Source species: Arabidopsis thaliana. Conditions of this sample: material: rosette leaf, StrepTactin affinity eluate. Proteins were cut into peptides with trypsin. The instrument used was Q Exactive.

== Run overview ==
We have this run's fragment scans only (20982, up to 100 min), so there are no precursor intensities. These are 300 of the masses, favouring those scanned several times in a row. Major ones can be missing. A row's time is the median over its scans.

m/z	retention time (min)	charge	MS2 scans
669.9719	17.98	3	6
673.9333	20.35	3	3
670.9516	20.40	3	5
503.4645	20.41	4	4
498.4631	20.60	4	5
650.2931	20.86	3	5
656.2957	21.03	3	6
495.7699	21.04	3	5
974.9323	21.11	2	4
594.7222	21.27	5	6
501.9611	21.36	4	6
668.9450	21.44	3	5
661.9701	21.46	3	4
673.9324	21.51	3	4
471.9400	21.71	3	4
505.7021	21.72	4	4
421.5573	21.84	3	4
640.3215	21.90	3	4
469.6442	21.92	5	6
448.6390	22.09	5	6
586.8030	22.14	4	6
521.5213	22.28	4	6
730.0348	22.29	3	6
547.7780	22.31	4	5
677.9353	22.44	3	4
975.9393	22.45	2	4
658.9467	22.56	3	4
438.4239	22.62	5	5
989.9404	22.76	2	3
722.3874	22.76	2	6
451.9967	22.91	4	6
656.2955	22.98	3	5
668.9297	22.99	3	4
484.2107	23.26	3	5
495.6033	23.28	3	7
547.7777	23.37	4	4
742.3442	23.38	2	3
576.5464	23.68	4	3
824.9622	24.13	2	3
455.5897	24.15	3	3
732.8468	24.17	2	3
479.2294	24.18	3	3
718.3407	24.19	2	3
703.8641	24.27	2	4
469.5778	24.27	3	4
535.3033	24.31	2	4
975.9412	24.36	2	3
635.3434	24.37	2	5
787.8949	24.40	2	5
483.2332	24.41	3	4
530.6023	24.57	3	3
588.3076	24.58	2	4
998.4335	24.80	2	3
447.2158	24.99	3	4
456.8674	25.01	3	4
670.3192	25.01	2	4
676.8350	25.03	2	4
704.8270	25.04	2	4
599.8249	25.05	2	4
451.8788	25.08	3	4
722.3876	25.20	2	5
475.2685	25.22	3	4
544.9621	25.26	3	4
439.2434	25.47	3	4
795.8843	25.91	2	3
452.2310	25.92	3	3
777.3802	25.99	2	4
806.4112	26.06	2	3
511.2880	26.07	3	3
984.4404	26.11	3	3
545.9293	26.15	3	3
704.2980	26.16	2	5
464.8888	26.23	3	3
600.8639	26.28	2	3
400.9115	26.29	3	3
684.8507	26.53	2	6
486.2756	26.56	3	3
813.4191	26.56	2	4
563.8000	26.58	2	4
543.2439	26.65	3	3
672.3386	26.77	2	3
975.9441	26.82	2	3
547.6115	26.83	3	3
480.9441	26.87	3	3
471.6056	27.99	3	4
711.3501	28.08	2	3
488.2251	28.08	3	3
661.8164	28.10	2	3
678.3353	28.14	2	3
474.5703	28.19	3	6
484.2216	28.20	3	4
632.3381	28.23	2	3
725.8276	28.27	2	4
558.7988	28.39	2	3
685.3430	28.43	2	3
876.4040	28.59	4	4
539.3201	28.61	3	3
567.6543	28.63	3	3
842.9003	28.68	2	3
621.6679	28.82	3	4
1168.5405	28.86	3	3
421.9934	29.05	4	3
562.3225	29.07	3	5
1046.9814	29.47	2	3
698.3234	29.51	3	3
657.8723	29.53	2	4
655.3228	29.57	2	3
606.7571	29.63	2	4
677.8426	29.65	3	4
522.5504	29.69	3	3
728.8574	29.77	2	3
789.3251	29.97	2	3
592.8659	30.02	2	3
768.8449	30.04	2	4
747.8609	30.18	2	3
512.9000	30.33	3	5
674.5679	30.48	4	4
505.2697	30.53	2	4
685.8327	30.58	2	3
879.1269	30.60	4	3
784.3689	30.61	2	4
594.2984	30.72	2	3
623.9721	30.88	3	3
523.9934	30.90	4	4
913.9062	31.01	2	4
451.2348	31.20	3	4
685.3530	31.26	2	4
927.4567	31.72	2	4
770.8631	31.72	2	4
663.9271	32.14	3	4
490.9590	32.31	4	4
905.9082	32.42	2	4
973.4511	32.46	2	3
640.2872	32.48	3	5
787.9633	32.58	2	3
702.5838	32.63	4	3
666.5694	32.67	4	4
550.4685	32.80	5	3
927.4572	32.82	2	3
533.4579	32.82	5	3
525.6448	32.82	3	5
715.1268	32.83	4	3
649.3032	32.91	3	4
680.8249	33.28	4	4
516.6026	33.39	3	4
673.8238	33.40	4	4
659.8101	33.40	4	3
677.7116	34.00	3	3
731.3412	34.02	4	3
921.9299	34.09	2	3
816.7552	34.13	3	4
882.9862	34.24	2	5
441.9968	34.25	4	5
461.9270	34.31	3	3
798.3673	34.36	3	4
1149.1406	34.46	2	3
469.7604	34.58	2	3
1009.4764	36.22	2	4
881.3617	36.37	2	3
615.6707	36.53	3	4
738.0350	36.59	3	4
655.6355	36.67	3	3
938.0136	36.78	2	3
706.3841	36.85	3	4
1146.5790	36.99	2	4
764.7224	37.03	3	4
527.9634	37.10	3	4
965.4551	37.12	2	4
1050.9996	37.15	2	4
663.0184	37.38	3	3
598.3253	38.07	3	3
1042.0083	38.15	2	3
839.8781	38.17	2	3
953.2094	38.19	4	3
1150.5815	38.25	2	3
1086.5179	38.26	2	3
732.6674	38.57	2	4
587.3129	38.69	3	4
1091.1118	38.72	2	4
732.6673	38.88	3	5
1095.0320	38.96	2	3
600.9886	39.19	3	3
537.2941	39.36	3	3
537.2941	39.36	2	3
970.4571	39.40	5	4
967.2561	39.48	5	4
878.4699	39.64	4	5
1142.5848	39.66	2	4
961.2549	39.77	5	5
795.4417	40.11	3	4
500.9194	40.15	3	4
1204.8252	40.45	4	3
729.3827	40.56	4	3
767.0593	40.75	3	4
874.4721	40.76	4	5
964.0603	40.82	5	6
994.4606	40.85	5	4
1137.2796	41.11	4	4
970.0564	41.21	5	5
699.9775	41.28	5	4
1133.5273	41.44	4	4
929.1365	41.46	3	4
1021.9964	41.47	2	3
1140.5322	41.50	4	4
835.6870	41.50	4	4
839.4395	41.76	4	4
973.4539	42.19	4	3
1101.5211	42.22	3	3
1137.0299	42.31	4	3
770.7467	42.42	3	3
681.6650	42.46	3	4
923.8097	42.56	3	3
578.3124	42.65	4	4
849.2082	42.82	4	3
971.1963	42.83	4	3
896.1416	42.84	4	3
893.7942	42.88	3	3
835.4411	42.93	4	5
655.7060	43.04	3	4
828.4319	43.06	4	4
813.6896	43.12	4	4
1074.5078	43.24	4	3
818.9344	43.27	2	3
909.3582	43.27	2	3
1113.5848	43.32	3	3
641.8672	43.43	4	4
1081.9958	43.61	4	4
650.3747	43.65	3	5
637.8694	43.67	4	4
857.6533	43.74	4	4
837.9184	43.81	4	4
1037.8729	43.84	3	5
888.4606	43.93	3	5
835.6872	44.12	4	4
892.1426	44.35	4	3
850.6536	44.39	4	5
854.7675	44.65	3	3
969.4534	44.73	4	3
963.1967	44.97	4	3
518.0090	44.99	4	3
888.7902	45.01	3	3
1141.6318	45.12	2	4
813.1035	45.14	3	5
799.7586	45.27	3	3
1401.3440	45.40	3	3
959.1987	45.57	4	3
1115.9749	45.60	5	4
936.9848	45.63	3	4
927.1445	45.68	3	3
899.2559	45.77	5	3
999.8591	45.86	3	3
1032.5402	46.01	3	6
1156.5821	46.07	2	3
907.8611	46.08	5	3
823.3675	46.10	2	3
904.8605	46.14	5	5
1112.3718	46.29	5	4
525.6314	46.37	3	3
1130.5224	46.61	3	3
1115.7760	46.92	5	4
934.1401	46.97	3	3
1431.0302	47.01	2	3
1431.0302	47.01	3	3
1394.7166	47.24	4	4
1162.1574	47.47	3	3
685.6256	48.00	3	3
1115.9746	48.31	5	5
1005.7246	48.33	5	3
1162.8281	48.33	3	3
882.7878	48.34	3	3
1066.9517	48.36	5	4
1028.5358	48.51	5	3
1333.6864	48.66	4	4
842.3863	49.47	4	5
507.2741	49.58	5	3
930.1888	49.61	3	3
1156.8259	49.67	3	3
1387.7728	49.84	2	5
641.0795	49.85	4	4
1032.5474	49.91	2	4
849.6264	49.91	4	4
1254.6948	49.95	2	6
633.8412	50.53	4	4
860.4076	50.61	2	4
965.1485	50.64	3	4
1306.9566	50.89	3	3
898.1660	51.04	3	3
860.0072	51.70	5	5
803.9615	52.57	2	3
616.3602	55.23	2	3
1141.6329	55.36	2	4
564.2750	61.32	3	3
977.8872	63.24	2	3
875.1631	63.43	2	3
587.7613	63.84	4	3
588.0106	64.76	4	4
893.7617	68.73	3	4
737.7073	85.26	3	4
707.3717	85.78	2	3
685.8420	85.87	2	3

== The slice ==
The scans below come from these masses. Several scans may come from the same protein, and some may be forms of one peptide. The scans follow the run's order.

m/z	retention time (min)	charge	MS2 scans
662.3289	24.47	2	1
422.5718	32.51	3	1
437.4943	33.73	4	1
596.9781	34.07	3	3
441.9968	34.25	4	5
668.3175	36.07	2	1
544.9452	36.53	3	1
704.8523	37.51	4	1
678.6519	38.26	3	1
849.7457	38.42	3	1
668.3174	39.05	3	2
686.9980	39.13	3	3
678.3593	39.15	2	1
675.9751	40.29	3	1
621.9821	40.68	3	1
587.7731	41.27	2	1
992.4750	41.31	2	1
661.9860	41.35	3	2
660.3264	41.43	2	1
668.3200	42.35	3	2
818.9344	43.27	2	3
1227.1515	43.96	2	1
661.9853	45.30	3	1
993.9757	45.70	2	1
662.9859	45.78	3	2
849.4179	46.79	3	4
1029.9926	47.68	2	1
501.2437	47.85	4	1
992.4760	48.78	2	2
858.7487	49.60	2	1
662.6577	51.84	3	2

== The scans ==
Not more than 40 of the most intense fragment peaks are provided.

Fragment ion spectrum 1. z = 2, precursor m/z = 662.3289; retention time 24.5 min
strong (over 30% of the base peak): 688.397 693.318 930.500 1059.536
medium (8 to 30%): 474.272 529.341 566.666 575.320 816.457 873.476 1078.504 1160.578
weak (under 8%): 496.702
Putative IDs: {"YTEGGQLTEAVR": "99%"}
Source protein: Chaperone protein ClpC1, chloroplastic (CLPC1, Q9FI56) (or a close relative)
Annotation: 474.27 -> y_4, 575.32 -> y_5, 688.40 -> y_6, 816.46 -> y_7, 873.48 -> y_8, 930.50 -> y_9, 1059.54 -> y_10, 1160.58 -> y_11

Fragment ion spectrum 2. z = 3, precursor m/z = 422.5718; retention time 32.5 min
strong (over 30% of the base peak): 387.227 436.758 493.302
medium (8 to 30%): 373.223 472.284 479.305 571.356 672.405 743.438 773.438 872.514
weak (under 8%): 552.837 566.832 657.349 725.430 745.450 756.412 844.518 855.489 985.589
Putative IDs: {"RRPYTVVLFD": "75%", "something unlisted": "25%"}
Source protein: Chaperone protein ClpC1, chloroplastic (CLPC1, Q9FI56), if the peptide is right
Annotation: 387.23 -> b_6(2+), 436.76 -> b_7(2+), 493.30 -> b_8(2+), 566.83 -> b_9(2+), 657.35 -> b_5-17, 745.45 -> a_6, 756.41 -> b_6-17, 773.44 -> b_6, 844.52 -> a_7, 855.49 -> b_7-17, 872.51 -> b_7, 985.59 -> b_8

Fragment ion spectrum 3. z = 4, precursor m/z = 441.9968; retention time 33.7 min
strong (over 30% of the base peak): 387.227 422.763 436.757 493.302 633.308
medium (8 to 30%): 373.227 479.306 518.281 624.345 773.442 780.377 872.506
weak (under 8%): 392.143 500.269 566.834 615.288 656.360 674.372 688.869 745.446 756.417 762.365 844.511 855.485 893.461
Putative IDs: {"RRPYTVVLFDEIEK": "99%"}
Source protein: Chaperone protein ClpC1, chloroplastic (CLPC1, Q9FI56)
Annotation: 387.23 -> b_6(2+), 392.14 -> int. FDE, 436.76 -> b_7(2+), 493.30 -> b_8(2+), 500.27 -> y_4-18, 518.28 -> y_4, 566.83 -> b_9(2+), 624.35 -> b_10(2+), 633.31 -> y_5, 656.36 -> b_5-18, 674.37 -> b_5, 688.87 -> b_11(2+), 745.45 -> a_6, 756.42 -> b_6-17, 762.37 -> y_6-18, 773.44 -> b_6, 780.38 -> y_6, 844.51 -> a_7, 855.49 -> b_7-17, 872.51 -> b_7, 893.46 -> y_7

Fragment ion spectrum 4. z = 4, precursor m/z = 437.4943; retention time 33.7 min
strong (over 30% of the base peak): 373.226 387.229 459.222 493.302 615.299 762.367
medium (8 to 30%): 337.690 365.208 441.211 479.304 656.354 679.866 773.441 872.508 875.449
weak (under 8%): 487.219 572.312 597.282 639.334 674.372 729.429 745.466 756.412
Putative IDs: {"RRPYTVVLFD[Dehydrated]EIEK": "25%", "RRPYTVVLFDE[Dehydrated]IEK": "15%", "something unlisted": "60%"}
The doubt is over which residue is modified.
Source protein: Chaperone protein ClpC1, chloroplastic (CLPC1, Q9FI56), if the peptide is right
Annotation, taking the likeliest candidate: 337.69 -> b_5(2+), 387.23 -> b_6(2+), 487.22 -> int. LFD[Dehydrated]E, 493.30 -> b_8(2+), 597.28 -> y_5-18, 615.30 -> y_5, 674.37 -> b_5, 679.87 -> b_11(2+), 756.41 -> b_6-17, 762.37 -> y_6, 773.44 -> b_6, 872.51 -> b_7, 875.45 -> y_7

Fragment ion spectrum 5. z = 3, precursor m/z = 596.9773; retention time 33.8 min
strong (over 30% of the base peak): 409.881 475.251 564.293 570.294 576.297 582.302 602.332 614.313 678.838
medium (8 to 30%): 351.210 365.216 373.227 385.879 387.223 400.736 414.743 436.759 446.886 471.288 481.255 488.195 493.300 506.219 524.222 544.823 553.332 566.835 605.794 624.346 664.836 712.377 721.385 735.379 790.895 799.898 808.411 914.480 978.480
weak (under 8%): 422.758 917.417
Putative IDs: {"RRPYTVVLFDEIEK, carrying an aluminium ion in place of three protons (+23.958 Da) at an undetermined site": "40%", "something unlisted": "60%"}
Source protein: Chaperone protein ClpC1, chloroplastic (CLPC1, Q9FI56), if the peptide is right
Annotation: 387.22 -> b_6(2+), 436.76 -> b_7(2+), 493.30 -> b_8(2+), 524.22 -> y_4-18, 566.84 -> b_9(2+), 624.35 -> b_10(2+), 917.42 -> y_7

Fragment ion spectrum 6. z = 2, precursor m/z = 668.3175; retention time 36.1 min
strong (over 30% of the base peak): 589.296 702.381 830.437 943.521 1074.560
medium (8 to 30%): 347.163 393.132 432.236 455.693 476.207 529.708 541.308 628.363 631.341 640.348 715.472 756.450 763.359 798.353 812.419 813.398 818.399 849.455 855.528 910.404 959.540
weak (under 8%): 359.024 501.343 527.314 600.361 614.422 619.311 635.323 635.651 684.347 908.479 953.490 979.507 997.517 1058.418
Putative IDs: {"NM[Oxidation]MLQILEDGR": "85%", "something unlisted": "15%"}
Source protein: Chaperone protein ClpC1, chloroplastic (CLPC1, Q9FI56) (or a close relative)
Annotation: 347.16 -> y_3, 393.13 -> b_3, 476.21 -> y_4, 589.30 -> y_5, 702.38 -> y_6, 812.42 -> y_7-18, 813.40 -> y_7-17, 830.44 -> y_7, 943.52 -> y_8, 1074.56 -> y_9

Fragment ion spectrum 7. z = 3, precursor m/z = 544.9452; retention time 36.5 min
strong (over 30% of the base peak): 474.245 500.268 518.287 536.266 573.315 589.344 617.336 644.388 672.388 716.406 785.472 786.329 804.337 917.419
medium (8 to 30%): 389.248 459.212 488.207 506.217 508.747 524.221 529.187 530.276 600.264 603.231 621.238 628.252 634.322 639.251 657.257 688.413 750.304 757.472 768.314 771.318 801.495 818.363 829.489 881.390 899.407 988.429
Putative IDs: {"RPYTVVLFDEIEK, carrying an aluminium ion in place of three protons (+23.958 Da) at an undetermined site": "40%", "something unlisted": "60%"}
Source protein: Chaperone protein ClpC1, chloroplastic (CLPC1, Q9FI56), if the peptide is right
Annotation: 459.21 -> y_7(2+), 500.27 -> b_4-18, 508.75 -> y_8(2+), 524.22 -> y_4-18, 589.34 -> a_5, 617.34 -> b_5, 639.25 -> y_5-18, 657.26 -> y_5, 688.41 -> a_6, 716.41 -> b_6, 786.33 -> y_6-18, 801.50 -> a_7, 804.34 -> y_6, 829.49 -> b_7, 899.41 -> y_7-18, 917.42 -> y_7

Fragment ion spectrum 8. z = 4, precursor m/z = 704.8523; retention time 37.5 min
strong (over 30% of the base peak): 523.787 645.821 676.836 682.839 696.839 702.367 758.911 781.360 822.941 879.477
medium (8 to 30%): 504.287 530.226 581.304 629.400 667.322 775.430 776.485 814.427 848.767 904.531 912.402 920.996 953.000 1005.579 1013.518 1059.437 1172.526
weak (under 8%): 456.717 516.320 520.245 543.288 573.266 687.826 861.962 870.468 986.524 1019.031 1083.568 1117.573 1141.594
Putative IDs: {"AHPDVFNMM[Oxidation]LQILEDGRLTDSK[Carbamidomethyl]GR": "70%", "something unlisted": "30%"}
Source protein: Chaperone protein ClpC1, chloroplastic (CLPC1, Q9FI56) (or a close relative), if the peptide is right
Annotation: 504.29 -> y_4, 520.25 -> b_5, 523.79 -> y_9(2+), 530.23 -> b_9(2+), 573.27 -> int. PDVFN, 581.30 -> y_10(2+), 645.82 -> y_11(2+), 667.32 -> b_6, 702.37 -> y_12(2+), 758.91 -> y_13(2+), 781.36 -> b_7, 814.43 -> y_14-17(2+), 822.94 -> y_14(2+), 870.47 -> y_15-18(2+), 879.48 -> y_15(2+), 912.40 -> b_8, 921.00 -> y_16-64(2+), 953.00 -> y_16(2+), 1059.44 -> b_9, 1172.53 -> b_10

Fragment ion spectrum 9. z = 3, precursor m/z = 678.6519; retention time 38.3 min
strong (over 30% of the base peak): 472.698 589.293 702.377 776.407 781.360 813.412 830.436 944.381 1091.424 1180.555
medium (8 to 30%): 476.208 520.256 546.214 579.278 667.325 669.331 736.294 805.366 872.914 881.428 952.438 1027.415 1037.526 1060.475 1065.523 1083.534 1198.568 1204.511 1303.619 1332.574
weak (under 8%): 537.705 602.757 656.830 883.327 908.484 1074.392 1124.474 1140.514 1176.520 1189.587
Compared with scan 6, this peptide measures about 698.31 Da heavier. Shared peaks include scan 6's y_4, y_5, y_6 and y_7. Shifted by that mass: that scan's b_3 to 1091.42 (b_9 here).
Putative IDs: {"AHPDVFNM[Dioxidation]M[Oxidation]LQILEDGR": "90%"}
Source protein: Chaperone protein ClpC1, chloroplastic (CLPC1, Q9FI56) (or a close relative)
Annotation: 472.70 -> b_8(2+), 476.21 -> y_4, 520.26 -> b_5, 537.71 -> b_9-17(2+), 546.21 -> b_9(2+), 589.29 -> y_5, 602.76 -> b_10(2+), 667.33 -> b_6, 702.38 -> y_6, 736.29 -> int. PDVFNM[Dioxidation], 781.36 -> b_7, 813.41 -> y_7-17, 830.44 -> y_7, 944.38 -> b_8, 1074.39 -> b_9-17, 1091.42 -> b_9, 1140.51 -> b_10-64, 1176.52 -> a_10, 1189.59 -> y_10-64, 1204.51 -> b_10, 1303.62 -> y_11-64, 1332.57 -> b_11

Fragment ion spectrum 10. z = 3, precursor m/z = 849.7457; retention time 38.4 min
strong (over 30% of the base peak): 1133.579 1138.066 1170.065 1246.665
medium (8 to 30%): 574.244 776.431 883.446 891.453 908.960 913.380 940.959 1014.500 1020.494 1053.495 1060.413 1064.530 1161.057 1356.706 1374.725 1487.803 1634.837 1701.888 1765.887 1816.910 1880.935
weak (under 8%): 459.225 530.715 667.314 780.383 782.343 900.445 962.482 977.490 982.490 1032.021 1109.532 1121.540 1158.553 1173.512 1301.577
Putative IDs: {"AHPDVFN[Deamidated]MM[Oxidation]LQILEDGRLTDSK": "95%", "AHPDVFN[Deamidated]M[Oxidation]MLQILEDGRLTDSK": "5%"}
The doubt is over which residue is modified.
Source protein: Chaperone protein ClpC1, chloroplastic (CLPC1, Q9FI56) (or a close relative)
Annotation, taking the likeliest candidate: 459.23 -> int. PDVF, 530.72 -> b_9(2+), 667.31 -> b_6, 776.43 -> y_7, 780.38 -> y_20(3+), 782.34 -> b_7, 883.45 -> y_15(2+), 891.45 -> y_8, 908.96 -> y_16-64(2+), 913.38 -> b_8, 940.96 -> y_16(2+), 982.49 -> y_17-64(2+), 1014.50 -> y_17(2+), 1020.49 -> y_9, 1060.41 -> b_9, 1121.54 -> y_19(2+), 1133.58 -> y_10, 1138.07 -> y_20-64(2+), 1161.06 -> y_20-18(2+), 1170.07 -> y_20(2+), 1173.51 -> b_10, 1246.67 -> y_11, 1301.58 -> b_11, 1356.71 -> y_12-18, 1374.73 -> y_12, 1487.80 -> y_13, 1634.84 -> y_14, 1701.89 -> y_15-64, 1765.89 -> y_15, 1816.91 -> y_16-64, 1880.94 -> y_16

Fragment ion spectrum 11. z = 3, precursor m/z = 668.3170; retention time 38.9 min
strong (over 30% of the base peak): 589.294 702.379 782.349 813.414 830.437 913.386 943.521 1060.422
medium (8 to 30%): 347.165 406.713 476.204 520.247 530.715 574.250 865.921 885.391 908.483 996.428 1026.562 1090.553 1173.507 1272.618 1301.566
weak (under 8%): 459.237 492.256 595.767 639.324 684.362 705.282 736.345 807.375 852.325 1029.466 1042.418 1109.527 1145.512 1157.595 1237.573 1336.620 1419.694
Relative to scan 10, the neutral mass is about 544.29 Da lighter. The peaks in common include that scan's b_7, b_8, b_9, b_9(2+), b_10 and b_11. Moved by the same mass: that scan's y_8 to 347.17 (y_3 here), y_9 to 476.20 (y_4 here), y_10 to 589.29 (y_5 here), y_11 to 702.38 (y_6 here), y_12 to 830.44 (y_7 here).
Putative IDs: {"AHPDVFN[Deamidated]MM[Oxidation]LQILEDGR": "99%"}
Source protein: Chaperone protein ClpC1, chloroplastic (CLPC1, Q9FI56) (or a close relative)
Annotation: 347.17 -> y_3, 406.71 -> y_7-18(2+), 476.20 -> y_4, 492.26 -> a_5, 520.25 -> b_5, 530.72 -> b_9(2+), 574.25 -> int. PDVFN[Deamidated], 589.29 -> y_5, 684.36 -> y_6-18, 702.38 -> y_6, 782.35 -> b_7, 813.41 -> y_7-17, 830.44 -> y_7, 885.39 -> a_8, 913.39 -> b_8, 943.52 -> y_8, 996.43 -> b_9-64, 1026.56 -> y_9-64, 1042.42 -> b_9-18, 1060.42 -> b_9, 1090.55 -> y_9, 1145.51 -> a_10, 1157.60 -> y_10-64, 1173.51 -> b_10, 1237.57 -> b_11-64, 1272.62 -> y_11-64, 1301.57 -> b_11, 1336.62 -> y_11, 1419.69 -> y_12-64

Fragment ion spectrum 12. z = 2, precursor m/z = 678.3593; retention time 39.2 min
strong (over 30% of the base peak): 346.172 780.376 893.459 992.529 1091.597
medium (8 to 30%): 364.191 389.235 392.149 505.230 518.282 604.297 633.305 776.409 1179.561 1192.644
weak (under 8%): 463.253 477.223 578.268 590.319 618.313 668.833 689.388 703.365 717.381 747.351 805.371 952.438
Against scan 3, this peptide measures about 409.25 Da lighter. The peaks in common include that scan's y_4, y_5, y_6 and y_7. Shifted by that mass: that scan's b_7 to 463.25 (b_4 here).
Putative IDs: {"YTVVLFDEIEK": "99%"}
Source protein: Chaperone protein ClpC1, chloroplastic (CLPC1, Q9FI56)
Annotation: 346.17 -> b_3-18, 389.24 -> y_3, 463.25 -> b_4, 505.23 -> int. LFDE, 518.28 -> y_4, 633.31 -> y_5, 780.38 -> y_6, 893.46 -> y_7, 992.53 -> y_8, 1091.60 -> y_9, 1192.64 -> y_10

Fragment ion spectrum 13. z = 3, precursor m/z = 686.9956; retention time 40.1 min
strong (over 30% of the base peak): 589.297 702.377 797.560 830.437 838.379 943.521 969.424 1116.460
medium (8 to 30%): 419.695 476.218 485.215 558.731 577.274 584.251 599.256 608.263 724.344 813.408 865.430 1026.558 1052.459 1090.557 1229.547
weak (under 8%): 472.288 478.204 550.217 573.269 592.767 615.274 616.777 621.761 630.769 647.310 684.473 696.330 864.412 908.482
Putative IDs: {"AHPD[Carbamidomethyl]VFNMM[Oxidation]LQILEDGR": "30%", "AH[Carbamidomethyl]PDVFNMM[Oxidation]LQILEDGR": "25%", "[Carbamidomethyl]-AHPDVFNMM[Oxidation]LQILEDGR": "15%", "something unlisted": "30%"}
The doubt is over which residue is modified.
Source protein: Chaperone protein ClpC1, chloroplastic (CLPC1, Q9FI56) (or a close relative), if the peptide is right
Annotation, taking the likeliest candidate: 419.70 -> b_7(2+), 478.20 -> b_4, 485.22 -> b_8(2+), 550.22 -> b_9-17(2+), 558.73 -> b_9(2+), 577.27 -> b_5, 589.30 -> y_5, 615.27 -> b_10(2+), 702.38 -> y_6, 724.34 -> b_6, 813.41 -> y_7-17, 830.44 -> y_7, 838.38 -> b_7, 943.52 -> y_8, 969.42 -> b_8, 1026.56 -> y_9-64, 1052.46 -> b_9-64, 1090.56 -> y_9, 1116.46 -> b_9, 1229.55 -> b_10

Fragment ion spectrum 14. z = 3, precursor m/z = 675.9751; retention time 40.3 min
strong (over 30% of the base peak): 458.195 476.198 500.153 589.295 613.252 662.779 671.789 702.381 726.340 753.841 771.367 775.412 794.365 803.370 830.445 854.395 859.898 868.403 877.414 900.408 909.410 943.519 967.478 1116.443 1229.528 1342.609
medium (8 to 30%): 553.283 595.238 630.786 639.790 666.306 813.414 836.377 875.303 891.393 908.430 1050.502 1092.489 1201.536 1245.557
Putative IDs: {"AHPDVFNM[Oxidation]MLQILEDGR, carrying an aluminium ion in place of three protons (+23.958 Da) at an undetermined site": "55%", "AHPDVFNMM[Oxidation]LQILEDGR with an aluminium ion in place of three protons (+23.958 Da) (unlocalised)": "35%"}
The doubt is over which residue is modified.
Source protein: Chaperone protein ClpC1, chloroplastic (CLPC1, Q9FI56) (or a close relative)
Annotation, taking the likeliest candidate: 595.24 -> y_5-18, 613.25 -> y_5, 671.79 -> y_11-17(2+), 726.34 -> y_6, 753.84 -> y_12(2+), 771.37 -> y_13-64(2+), 794.37 -> y_13-18(2+), 803.37 -> y_13(2+), 836.38 -> y_7-18, 854.40 -> y_7, 877.41 -> y_15-64(2+), 900.41 -> y_15-18(2+), 909.41 -> y_15(2+), 967.48 -> y_8, 1245.56 -> y_10

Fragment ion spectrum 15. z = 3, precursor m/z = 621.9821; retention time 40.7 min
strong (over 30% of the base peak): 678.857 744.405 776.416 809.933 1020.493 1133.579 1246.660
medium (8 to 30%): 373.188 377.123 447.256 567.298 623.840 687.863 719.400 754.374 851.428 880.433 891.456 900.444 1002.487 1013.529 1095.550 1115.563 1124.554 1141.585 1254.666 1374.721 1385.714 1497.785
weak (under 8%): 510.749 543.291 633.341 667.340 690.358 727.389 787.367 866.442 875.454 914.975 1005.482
Compared with scan 10, this peptide measures about 683.29 Da lighter. Recurring here: that scan's y_7, y_8, y_9, y_10, y_11 and y_12.
Putative IDs: {"NMMLQILEDGRLTDSK": "99%"}
Source protein: Chaperone protein ClpC1, chloroplastic (CLPC1, Q9FI56) (or a close relative)
Annotation: 373.19 -> int. MLQ, 510.75 -> y_9(2+), 567.30 -> y_10(2+), 623.84 -> y_11(2+), 678.86 -> y_12-18(2+), 687.86 -> y_12(2+), 719.40 -> y_6, 744.41 -> y_13(2+), 776.42 -> y_7, 809.93 -> y_14(2+), 866.44 -> y_15-18(2+), 875.45 -> y_15(2+), 891.46 -> y_8, 1002.49 -> y_9-18, 1020.49 -> y_9, 1115.56 -> y_10-18, 1133.58 -> y_10, 1246.66 -> y_11, 1374.72 -> y_12, 1497.79 -> b_13-18

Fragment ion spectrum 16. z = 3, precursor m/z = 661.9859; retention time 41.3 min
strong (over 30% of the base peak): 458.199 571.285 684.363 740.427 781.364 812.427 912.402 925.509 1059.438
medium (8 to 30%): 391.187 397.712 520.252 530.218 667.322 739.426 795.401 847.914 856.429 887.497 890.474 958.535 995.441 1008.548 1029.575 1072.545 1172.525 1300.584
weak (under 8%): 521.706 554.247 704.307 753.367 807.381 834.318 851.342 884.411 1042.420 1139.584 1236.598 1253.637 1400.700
Relative to scan 9, the neutral mass is about 50.00 Da lighter. Shared peaks include that scan's b_5, b_6 and b_7.
Putative IDs: {"AHPDVFNMM[Oxidation]LQILED[Dehydrated]GR": "55%", "AHPDVFNMM[Oxidation]LQILE[Dehydrated]DGR": "35%"}
The doubt is over which residue is modified.
Source protein: Chaperone protein ClpC1, chloroplastic (CLPC1, Q9FI56) (or a close relative)
Annotation, taking the likeliest candidate: 391.19 -> b_7(2+), 397.71 -> y_7-18(2+), 458.20 -> y_4, 520.25 -> b_5, 521.71 -> b_9-17(2+), 530.22 -> b_9(2+), 571.29 -> y_5, 667.32 -> b_6, 684.36 -> y_6, 704.31 -> int. PDVFNM, 753.37 -> a_7, 781.36 -> b_7, 795.40 -> y_7-17, 812.43 -> y_7, 884.41 -> a_8, 912.40 -> b_8, 925.51 -> y_8, 995.44 -> b_9-64, 1008.55 -> y_9-64, 1042.42 -> b_9-17, 1059.44 -> b_9, 1072.55 -> y_9, 1139.58 -> y_10-64, 1172.53 -> b_10, 1253.64 -> y_11-64, 1300.58 -> b_11, 1400.70 -> y_12-64

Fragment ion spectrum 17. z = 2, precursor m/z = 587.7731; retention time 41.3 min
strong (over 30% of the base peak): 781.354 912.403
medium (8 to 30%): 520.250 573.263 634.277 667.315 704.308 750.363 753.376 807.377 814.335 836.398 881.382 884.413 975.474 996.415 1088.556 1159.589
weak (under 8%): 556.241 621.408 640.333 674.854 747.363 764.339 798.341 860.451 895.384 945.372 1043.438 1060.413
Relative to scan 9, this peptide measures about 859.40 Da lighter. Recurring here: scan 9's b_5, b_6 and b_7.
Putative IDs: {"AHPDVFNMML": "99%"}
Source protein: Chaperone protein ClpC1, chloroplastic (CLPC1, Q9FI56) (or a close relative)
Annotation: 520.25 -> b_5, 573.26 -> int. PDVFN, 667.32 -> b_6, 704.31 -> int. PDVFNM, 764.34 -> b_7-17, 781.35 -> b_7, 895.38 -> b_8-17, 912.40 -> b_8, 1043.44 -> b_9

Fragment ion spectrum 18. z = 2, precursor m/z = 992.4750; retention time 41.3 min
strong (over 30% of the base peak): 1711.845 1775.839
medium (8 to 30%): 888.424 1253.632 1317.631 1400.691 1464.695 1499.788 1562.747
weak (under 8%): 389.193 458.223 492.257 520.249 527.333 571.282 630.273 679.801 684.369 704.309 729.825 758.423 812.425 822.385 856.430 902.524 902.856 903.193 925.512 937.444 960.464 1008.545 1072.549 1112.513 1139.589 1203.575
Putative IDs: {"AHPDVFNMM[Oxidation]LQILED[Dehydrated]GR": "55%", "AHPDVFNMM[Oxidation]LQILE[Dehydrated]DGR": "35%", "something unlisted": "10%"}
The doubt is over which residue is modified.
Source protein: Chaperone protein ClpC1, chloroplastic (CLPC1, Q9FI56) (or a close relative)
Annotation, taking the likeliest candidate: 492.26 -> a_5, 520.25 -> b_5, 571.28 -> y_5, 684.37 -> y_6, 704.31 -> int. PDVFNM, 812.43 -> y_7, 856.43 -> y_15-64(2+), 888.42 -> y_15(2+), 925.51 -> y_8, 1008.55 -> y_9-64, 1072.55 -> y_9, 1139.59 -> y_10-64, 1203.58 -> y_10, 1253.63 -> y_11-64, 1317.63 -> y_11, 1400.69 -> y_12-64, 1464.70 -> y_12, 1711.85 -> y_15-64, 1775.84 -> y_15

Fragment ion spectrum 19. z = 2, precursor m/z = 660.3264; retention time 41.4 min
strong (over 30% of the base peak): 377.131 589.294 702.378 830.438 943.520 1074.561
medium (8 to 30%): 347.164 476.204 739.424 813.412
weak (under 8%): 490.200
Compared with scan 6, the neutral mass is about 15.98 Da lighter. The peaks in common include scan 6's y_3, y_5, y_6, y_7, y_8 and y_9.
Putative IDs: {"NMMLQILEDGR": "99%"}
Source protein: Chaperone protein ClpC1, chloroplastic (CLPC1, Q9FI56) (or a close relative)
Annotation: 347.16 -> y_3, 377.13 -> b_3, 589.29 -> y_5, 702.38 -> y_6, 813.41 -> y_7-17, 830.44 -> y_7, 943.52 -> y_8, 1074.56 -> y_9

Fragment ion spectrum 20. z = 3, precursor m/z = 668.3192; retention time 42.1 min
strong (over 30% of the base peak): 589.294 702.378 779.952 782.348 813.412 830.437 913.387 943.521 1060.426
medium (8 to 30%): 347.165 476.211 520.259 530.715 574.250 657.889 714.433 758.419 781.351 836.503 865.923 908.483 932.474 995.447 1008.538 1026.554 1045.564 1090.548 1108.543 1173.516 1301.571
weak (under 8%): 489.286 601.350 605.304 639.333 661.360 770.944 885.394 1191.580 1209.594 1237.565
Same precursor as scan 11, but 3 min later. Recurring here: that scan's b_11, y_3, y_4, y_5, y_6, y_7, y_8 and y_9.
Putative IDs: {"AHPDVFN[Deamidated]MM[Oxidation]LQILEDGR": "95%"}
Source protein: Chaperone protein ClpC1, chloroplastic (CLPC1, Q9FI56) (or a close relative)
Annotation: 347.17 -> y_3, 476.21 -> y_4, 530.72 -> b_9(2+), 574.25 -> int. PDVFN[Deamidated], 589.29 -> y_5, 702.38 -> y_6, 782.35 -> b_7, 813.41 -> y_7-17, 830.44 -> y_7, 885.39 -> a_8, 913.39 -> b_8, 943.52 -> y_8, 1026.55 -> y_9-64, 1060.43 -> b_9, 1090.55 -> y_9, 1173.52 -> b_10, 1237.57 -> b_11-64, 1301.57 -> b_11

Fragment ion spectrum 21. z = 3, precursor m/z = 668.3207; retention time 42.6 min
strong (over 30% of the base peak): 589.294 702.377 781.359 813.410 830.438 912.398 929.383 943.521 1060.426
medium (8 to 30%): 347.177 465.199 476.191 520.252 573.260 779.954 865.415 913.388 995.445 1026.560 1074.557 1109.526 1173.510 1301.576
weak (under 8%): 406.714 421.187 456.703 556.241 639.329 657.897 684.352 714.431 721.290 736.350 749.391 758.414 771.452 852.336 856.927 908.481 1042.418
Same precursor as scan 20. A modification may sit on another residue here, which would move the fragments between the two sites. Recurring here: that scan's b_9, b_10, b_11, y_5, y_6, y_7 and y_8.
Putative IDs: {"AHPDVFN[Deamidated]M[Oxidation]MLQILEDGR": "85%", "something unlisted": "15%"}
Source protein: Chaperone protein ClpC1, chloroplastic (CLPC1, Q9FI56) (or a close relative)
Annotation: 406.71 -> y_7-18(2+), 421.19 -> b_4, 465.20 -> b_8(2+), 520.25 -> b_5, 589.29 -> y_5, 702.38 -> y_6, 721.29 -> int. PDVFN[Deamidated]M[Oxidation], 813.41 -> y_7-17, 830.44 -> y_7, 929.38 -> b_8, 943.52 -> y_8, 1042.42 -> b_9-18, 1060.43 -> b_9, 1074.56 -> y_9, 1173.51 -> b_10, 1301.58 -> b_11

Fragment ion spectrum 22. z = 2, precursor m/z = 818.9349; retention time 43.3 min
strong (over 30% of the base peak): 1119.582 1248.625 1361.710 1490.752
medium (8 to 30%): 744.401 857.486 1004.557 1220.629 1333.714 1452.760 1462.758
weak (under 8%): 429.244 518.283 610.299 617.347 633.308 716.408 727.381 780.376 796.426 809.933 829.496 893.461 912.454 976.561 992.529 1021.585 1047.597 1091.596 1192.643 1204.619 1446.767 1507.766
Relative to scan 3, this peptide measures about 128.10 Da lighter. The peaks in common include scan 3's y_4, y_5, y_6 and y_7. Moved by the same mass, divided by the ion's charge: scan 3's b_7 to 744.40 (b_6 here), b_8(2+) to 429.24 (b_7(2+) here).
Putative IDs: {"[Formyl]-RPYTVVLFDEIEK": "80%", "something unlisted": "20%"}
Source protein: Chaperone protein ClpC1, chloroplastic (CLPC1, Q9FI56), if the peptide is right
Annotation: 429.24 -> b_7(2+), 518.28 -> y_4, 633.31 -> y_5, 716.41 -> a_6, 727.38 -> b_6-17, 744.40 -> b_6, 780.38 -> y_6, 809.93 -> prec-18(2+), 829.50 -> a_7, 857.49 -> b_7, 893.46 -> y_7, 976.56 -> a_8, 992.53 -> y_8, 1004.56 -> b_8, 1091.60 -> y_9, 1119.58 -> b_9, 1192.64 -> y_10, 1220.63 -> a_10, 1248.63 -> b_10, 1333.71 -> a_11, 1361.71 -> b_11, 1452.76 -> y_12, 1462.76 -> a_12, 1490.75 -> b_12

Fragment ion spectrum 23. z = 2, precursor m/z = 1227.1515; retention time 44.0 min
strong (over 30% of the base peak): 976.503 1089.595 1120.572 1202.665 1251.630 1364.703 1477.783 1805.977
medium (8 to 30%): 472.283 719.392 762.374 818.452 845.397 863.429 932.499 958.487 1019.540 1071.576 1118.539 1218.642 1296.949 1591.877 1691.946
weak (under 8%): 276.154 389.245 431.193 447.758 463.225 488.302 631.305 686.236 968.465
Putative IDs: {"[Carbamidomethyl]-TVDFKNTLLIMTSNVGSSVIEK": "35%", "TVDFK[Carbamidomethyl]NTLLIMTSNVGSSVIEK": "35%", "something unlisted": "30%"}
The doubt is over which residue is modified.
Source protein: Chaperone protein ClpC1, chloroplastic (CLPC1, Q9FI56) (or a close relative), if the peptide is right
Annotation, taking the likeliest candidate: 276.15 -> y_2, 389.25 -> y_3, 488.30 -> y_4, 631.31 -> b_5-17, 719.39 -> y_7, 762.37 -> b_6, 818.45 -> y_8, 863.43 -> b_7, 932.50 -> y_9, 958.49 -> b_8-18, 976.50 -> b_8, 1019.54 -> y_10, 1071.58 -> b_9-18, 1089.60 -> b_9, 1120.57 -> y_11, 1202.67 -> b_10, 1218.64 -> prec-17(2+), 1251.63 -> y_12, 1364.70 -> y_13, 1477.78 -> y_14, 1691.95 -> y_16, 1805.98 -> y_17

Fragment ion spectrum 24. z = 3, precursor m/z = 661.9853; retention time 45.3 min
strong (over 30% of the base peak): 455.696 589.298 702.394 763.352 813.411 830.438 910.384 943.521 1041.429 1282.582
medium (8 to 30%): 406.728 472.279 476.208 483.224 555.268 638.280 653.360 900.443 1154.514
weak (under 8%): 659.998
Putative IDs: {"AHPD[Dehydrated]VFNM[Oxidation]MLQILEDGR": "35%", "something unlisted": "65%"}
Source protein: Chaperone protein ClpC1, chloroplastic (CLPC1, Q9FI56) (or a close relative), if the peptide is right
Annotation: 455.70 -> b_8(2+), 476.21 -> y_4, 589.30 -> y_5, 763.35 -> b_7, 813.41 -> y_7-17, 830.44 -> y_7, 910.38 -> b_8, 943.52 -> y_8, 1041.43 -> b_9, 1154.51 -> b_10, 1282.58 -> b_11

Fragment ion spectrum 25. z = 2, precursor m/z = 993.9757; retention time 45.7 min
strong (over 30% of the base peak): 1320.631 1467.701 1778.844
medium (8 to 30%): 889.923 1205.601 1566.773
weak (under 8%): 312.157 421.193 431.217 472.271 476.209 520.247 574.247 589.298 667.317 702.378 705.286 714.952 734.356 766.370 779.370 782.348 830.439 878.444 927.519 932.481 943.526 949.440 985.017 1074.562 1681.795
Compared with scan 11, the neutral mass is about 15.99 Da lighter. Shared peaks include scan 11's b_5, b_7, y_4, y_5, y_6, y_7 and y_8. Moved by the same mass: scan 11's y_9 to 1074.56, y_11 to 1320.63.
Putative IDs: {"AHPDVFN[Deamidated]MMLQILEDGR": "99%"}
Source protein: Chaperone protein ClpC1, chloroplastic (CLPC1, Q9FI56) (or a close relative)
Annotation: 312.16 -> int. PDV, 472.27 -> y_8(2+), 476.21 -> y_4, 520.25 -> b_5, 574.25 -> int. PDVFN[Deamidated], 589.30 -> y_5, 667.32 -> b_6, 702.38 -> y_6, 734.36 -> y_12(2+), 782.35 -> b_7, 830.44 -> y_7, 889.92 -> y_15(2+), 943.53 -> y_8, 949.44 -> y_16-18(2+), 1074.56 -> y_9, 1205.60 -> y_10, 1320.63 -> y_11, 1467.70 -> y_12, 1566.77 -> y_13, 1681.80 -> y_14, 1778.84 -> y_15

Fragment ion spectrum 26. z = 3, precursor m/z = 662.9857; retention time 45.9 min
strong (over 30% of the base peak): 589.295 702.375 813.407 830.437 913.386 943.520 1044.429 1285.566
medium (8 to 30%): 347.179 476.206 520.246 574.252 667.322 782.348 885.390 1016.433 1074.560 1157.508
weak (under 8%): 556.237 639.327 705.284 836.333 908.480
The same neutral mass as scan 25, at another charge and at about the same time. The peaks in common include scan 25's b_6, b_7, y_4, y_5, y_6, y_7, y_8 and y_9.
Putative IDs: {"AHPDVFN[Deamidated]MMLQILEDGR": "98%"}
Source protein: Chaperone protein ClpC1, chloroplastic (CLPC1, Q9FI56) (or a close relative)
Annotation: 476.21 -> y_4, 520.25 -> b_5, 574.25 -> int. PDVFN[Deamidated], 589.30 -> y_5, 639.33 -> a_6, 667.32 -> b_6, 702.38 -> y_6, 782.35 -> b_7, 813.41 -> y_7-17, 830.44 -> y_7, 885.39 -> a_8, 913.39 -> b_8, 943.52 -> y_8, 1016.43 -> a_9, 1044.43 -> b_9, 1074.56 -> y_9, 1157.51 -> b_10, 1285.57 -> b_11

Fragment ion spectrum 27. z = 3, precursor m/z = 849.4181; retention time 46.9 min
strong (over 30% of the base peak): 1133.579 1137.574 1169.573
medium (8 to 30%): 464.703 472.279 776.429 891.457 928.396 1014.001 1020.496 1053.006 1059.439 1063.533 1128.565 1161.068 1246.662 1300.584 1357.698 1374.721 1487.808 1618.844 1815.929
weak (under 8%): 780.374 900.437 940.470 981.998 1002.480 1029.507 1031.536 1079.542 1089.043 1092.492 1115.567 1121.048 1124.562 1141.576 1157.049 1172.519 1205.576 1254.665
Against scan 10, the neutral mass is about 0.98 Da lighter. Recurring here: scan 10's y_7, y_8, y_9, y_10, y_11, y_12 and y_13. Shifted by that mass, divided by the ion's charge: that scan's b_9 to 1059.44, b_10 to 1172.52, b_11 to 1300.58, y_16(2+) to 940.47, y_17(2+) to 1014.00.
Putative IDs: {"AHPDVFNM[Oxidation]MLQILEDGRLTDSK": "99%"}
Source protein: Chaperone protein ClpC1, chloroplastic (CLPC1, Q9FI56) (or a close relative)
Annotation: 464.70 -> b_8(2+), 776.43 -> y_7, 891.46 -> y_8, 928.40 -> b_8, 940.47 -> y_16(2+), 982.00 -> y_17-64(2+), 1002.48 -> y_9-18, 1014.00 -> y_17(2+), 1020.50 -> y_9, 1031.54 -> y_18-64(2+), 1059.44 -> b_9, 1063.53 -> y_18(2+), 1089.04 -> y_19-64(2+), 1115.57 -> y_10-18, 1121.05 -> y_19(2+), 1133.58 -> y_10, 1137.57 -> y_20-64(2+), 1157.05 -> b_20(2+), 1161.07 -> y_20-17(2+), 1169.57 -> y_20(2+), 1172.52 -> b_10, 1246.66 -> y_11, 1300.58 -> b_11, 1357.70 -> y_12-17, 1374.72 -> y_12, 1487.81 -> y_13, 1618.84 -> y_14, 1815.93 -> y_16-64

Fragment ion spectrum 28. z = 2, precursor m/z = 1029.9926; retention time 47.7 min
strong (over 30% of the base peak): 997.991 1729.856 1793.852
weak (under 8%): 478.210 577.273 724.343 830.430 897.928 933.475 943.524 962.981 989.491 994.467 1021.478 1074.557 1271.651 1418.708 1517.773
Putative IDs: {"AH[Carbamidomethyl]PDVFNM[Oxidation]MLQILEDGR": "20%", "[Carbamidomethyl]-AHPDVFNM[Oxidation]MLQILEDGR": "20%", "something unlisted": "60%"}
The doubt is over which residue is modified.
Source protein: Chaperone protein ClpC1, chloroplastic (CLPC1, Q9FI56) (or a close relative), if the peptide is right
Annotation, taking the likeliest candidate: 478.21 -> b_4, 577.27 -> b_5, 724.34 -> b_6, 830.43 -> y_7, 943.52 -> y_8, 994.47 -> y_16(2+), 997.99 -> prec-64(2+), 1021.48 -> prec-17(2+), 1074.56 -> y_9, 1418.71 -> y_12-64, 1517.77 -> y_13-64, 1729.86 -> y_15-64, 1793.85 -> y_15

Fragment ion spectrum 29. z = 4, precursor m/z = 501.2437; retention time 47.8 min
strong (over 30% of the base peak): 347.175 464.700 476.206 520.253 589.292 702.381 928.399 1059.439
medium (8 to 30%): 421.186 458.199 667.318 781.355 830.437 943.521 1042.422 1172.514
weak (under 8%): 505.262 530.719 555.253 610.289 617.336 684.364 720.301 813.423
Against scan 11, this peptide measures about 0.98 Da lighter. Shared peaks include scan 11's b_5, y_4, y_5, y_6, y_7 and y_8. Moved by the same mass: scan 11's b_7 to 781.36, b_9 to 1059.44, b_10 to 1172.51.
Putative IDs: {"AHPDVFNM[Oxidation]MLQILEDGR": "95%"}
Source protein: Chaperone protein ClpC1, chloroplastic (CLPC1, Q9FI56) (or a close relative)
Annotation: 421.19 -> b_4, 458.20 -> y_4-18, 464.70 -> b_8(2+), 476.21 -> y_4, 520.25 -> b_5, 589.29 -> y_5, 667.32 -> b_6, 684.36 -> y_6-18, 702.38 -> y_6, 720.30 -> int. PDVFNM[Oxidation], 781.36 -> b_7, 813.42 -> y_7-17, 830.44 -> y_7, 928.40 -> b_8, 943.52 -> y_8, 1042.42 -> b_9-17, 1059.44 -> b_9, 1172.51 -> b_10

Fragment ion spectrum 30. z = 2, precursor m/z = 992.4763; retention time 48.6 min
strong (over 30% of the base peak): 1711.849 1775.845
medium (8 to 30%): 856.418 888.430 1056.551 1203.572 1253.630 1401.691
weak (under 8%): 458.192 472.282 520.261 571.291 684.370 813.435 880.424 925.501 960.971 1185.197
Against scan 29, this peptide measures about 18.01 Da lighter. Shared peaks include scan 29's b_5. Shifted by that mass: that scan's y_4 to 458.19, y_5 to 571.29, y_6 to 684.37, y_8 to 925.50.
Putative IDs: {"AHPDVFNM[Oxidation]MLQILED[Dehydrated]GR": "50%", "AHPDVFNM[Oxidation]MLQILE[Dehydrated]DGR": "35%", "something unlisted": "15%"}
The doubt is over which residue is modified.
Source protein: Chaperone protein ClpC1, chloroplastic (CLPC1, Q9FI56) (or a close relative)
Annotation, taking the likeliest candidate: 458.19 -> y_4, 520.26 -> b_5, 571.29 -> y_5, 684.37 -> y_6, 888.43 -> y_15(2+), 925.50 -> y_8, 1056.55 -> y_9, 1203.57 -> y_10, 1253.63 -> y_11-64, 1711.85 -> y_15-64, 1775.85 -> y_15

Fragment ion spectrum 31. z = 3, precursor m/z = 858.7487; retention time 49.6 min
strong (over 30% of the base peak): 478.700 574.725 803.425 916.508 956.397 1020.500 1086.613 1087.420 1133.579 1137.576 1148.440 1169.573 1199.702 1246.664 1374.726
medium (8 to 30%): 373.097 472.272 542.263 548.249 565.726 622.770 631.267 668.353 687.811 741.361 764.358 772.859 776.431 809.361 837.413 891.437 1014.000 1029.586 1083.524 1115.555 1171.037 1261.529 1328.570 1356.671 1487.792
Compared with scan 27, this peptide measures about 27.99 Da heavier. Shared peaks include that scan's y_8, y_9, y_10, y_11, y_12, y_13, y_17(2+) and y_20(2+). Shifted by that mass, divided by the ion's charge: that scan's b_8 to 956.40, b_8(2+) to 478.70, b_9 to 1087.42, b_11 to 1328.57, b_20(2+) to 1171.04.
Putative IDs: {"[Formyl]-AHPDVFNM[Oxidation]MLQILEDGRLTDSK": "70%", "something unlisted": "30%"}
Source protein: Chaperone protein ClpC1, chloroplastic (CLPC1, Q9FI56) (or a close relative), if the peptide is right
Annotation: 478.70 -> b_8(2+), 548.25 -> b_5, 776.43 -> y_7, 809.36 -> b_7, 837.41 -> prec-64(3+), 891.44 -> y_8, 956.40 -> b_8, 1014.00 -> y_17(2+), 1020.50 -> y_9, 1087.42 -> b_9, 1115.56 -> y_10-18, 1133.58 -> y_10, 1137.58 -> y_20-64(2+), 1169.57 -> y_20(2+), 1171.04 -> b_20(2+), 1246.66 -> y_11, 1328.57 -> b_11, 1374.73 -> y_12, 1487.79 -> y_13

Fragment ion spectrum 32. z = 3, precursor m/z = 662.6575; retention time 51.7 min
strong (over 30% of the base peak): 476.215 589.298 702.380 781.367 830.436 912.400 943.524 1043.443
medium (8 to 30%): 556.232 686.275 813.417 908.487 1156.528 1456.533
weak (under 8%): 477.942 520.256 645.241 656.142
Relative to scan 26, the neutral mass is about 0.98 Da lighter. Recurring here: scan 26's b_5, y_4, y_5, y_6, y_7 and y_8. Moved by the same mass: that scan's b_7 to 781.37, b_8 to 912.40, b_9 to 1043.44, b_10 to 1156.53.
Putative IDs: {"AHPDVFNMMLQILEDGR": "99%"}
Source protein: Chaperone protein ClpC1, chloroplastic (CLPC1, Q9FI56) (or a close relative)
Annotation: 476.22 -> y_4, 520.26 -> b_5, 589.30 -> y_5, 702.38 -> y_6, 781.37 -> b_7, 813.42 -> y_7-17, 830.44 -> y_7, 912.40 -> b_8, 943.52 -> y_8, 1043.44 -> b_9, 1156.53 -> b_10

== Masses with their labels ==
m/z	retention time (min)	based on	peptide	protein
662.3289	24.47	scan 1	YTEGGQLTEAVR	CLPC1 (or a close relative)
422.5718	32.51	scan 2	RRPYTVVLFD (uncertain)	CLPC1, if the peptide is right
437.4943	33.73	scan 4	RRPYTVVLFD[Dehydrated]EIEK (only a guess)	CLPC1, if the peptide is right
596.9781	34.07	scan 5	RRPYTVVLFDEIEK, carrying an aluminium ion in place of three protons (+23.958 Da) at an undetermined site (only a guess)	CLPC1, if the peptide is right
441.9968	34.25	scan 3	RRPYTVVLFDEIEK	CLPC1
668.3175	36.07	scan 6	NM[Oxidation]MLQILEDGR	CLPC1 (or a close relative)
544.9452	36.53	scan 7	RPYTVVLFDEIEK with an aluminium ion in place of three protons (+23.958 Da); the site is not settled (only a guess)	CLPC1, if the peptide is right
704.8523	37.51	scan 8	AHPDVFNMM[Oxidation]LQILEDGRLTDSK[Carbamidomethyl]GR (uncertain)	CLPC1 (or a close relative), if the peptide is right
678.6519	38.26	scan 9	AHPDVFNM[Dioxidation]M[Oxidation]LQILEDGR	CLPC1 (or a close relative)
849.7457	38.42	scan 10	AHPDVFN[Deamidated]MM[Oxidation]LQILEDGRLTDSK (site uncertain)	CLPC1 (or a close relative)
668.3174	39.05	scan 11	AHPDVFN[Deamidated]MM[Oxidation]LQILEDGR	CLPC1 (or a close relative)
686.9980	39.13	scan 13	AHPD[Carbamidomethyl]VFNMM[Oxidation]LQILEDGR (only a guess)	CLPC1 (or a close relative), if the peptide is right
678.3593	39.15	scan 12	YTVVLFDEIEK	CLPC1
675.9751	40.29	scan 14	AHPDVFNM[Oxidation]MLQILEDGR with an aluminium ion in place of three protons (+23.958 Da) (unlocalised) (site uncertain)	CLPC1 (or a close relative)
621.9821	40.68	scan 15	NMMLQILEDGRLTDSK	CLPC1 (or a close relative)
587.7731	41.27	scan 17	AHPDVFNMML	CLPC1 (or a close relative)
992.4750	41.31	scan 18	AHPDVFNMM[Oxidation]LQILED[Dehydrated]GR (site uncertain)	CLPC1 (or a close relative)
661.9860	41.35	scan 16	AHPDVFNMM[Oxidation]LQILED[Dehydrated]GR (site uncertain)	CLPC1 (or a close relative)
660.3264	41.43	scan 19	NMMLQILEDGR	CLPC1 (or a close relative)
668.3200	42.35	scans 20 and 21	AHPDVFN[Deamidated]MM[Oxidation]LQILEDGR	CLPC1 (or a close relative)
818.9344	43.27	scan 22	[Formyl]-RPYTVVLFDEIEK (uncertain)	CLPC1, if the peptide is right
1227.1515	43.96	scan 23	[Carbamidomethyl]-TVDFKNTLLIMTSNVGSSVIEK (only a guess)	CLPC1 (or a close relative), if the peptide is right
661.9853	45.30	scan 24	AHPD[Dehydrated]VFNM[Oxidation]MLQILEDGR (only a guess)	CLPC1 (or a close relative), if the peptide is right
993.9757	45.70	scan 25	AHPDVFN[Deamidated]MMLQILEDGR	CLPC1 (or a close relative)
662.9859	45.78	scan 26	AHPDVFN[Deamidated]MMLQILEDGR	CLPC1 (or a close relative)
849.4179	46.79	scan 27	AHPDVFNM[Oxidation]MLQILEDGRLTDSK	CLPC1 (or a close relative)
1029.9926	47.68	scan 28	AH[Carbamidomethyl]PDVFNM[Oxidation]MLQILEDGR (only a guess)	CLPC1 (or a close relative), if the peptide is right
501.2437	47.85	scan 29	AHPDVFNM[Oxidation]MLQILEDGR	CLPC1 (or a close relative)
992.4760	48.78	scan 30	AHPDVFNM[Oxidation]MLQILED[Dehydrated]GR (site uncertain)	CLPC1 (or a close relative)
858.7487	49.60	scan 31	[Formyl]-AHPDVFNM[Oxidation]MLQILEDGRLTDSK (uncertain)	CLPC1 (or a close relative), if the peptide is right
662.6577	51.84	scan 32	AHPDVFNMMLQILEDGR	CLPC1 (or a close relative)

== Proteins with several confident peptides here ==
- Scans 1, 3, 6, 9, 10, 11, 12, 14, 15, 16, 17, 18, 19, 20, 21, 25, 26, 27, 29, 30 and 32: 8 peptides of Chaperone protein ClpC1, chloroplastic (CLPC1, Q9FI56). These scans cover residues 696-743 of its 929 residues. 6 of the peptides could also come from a close relative. Scans 2, 4, 5, 7, 8, 13, 22, 23, 24, 28 and 31 may belong here too.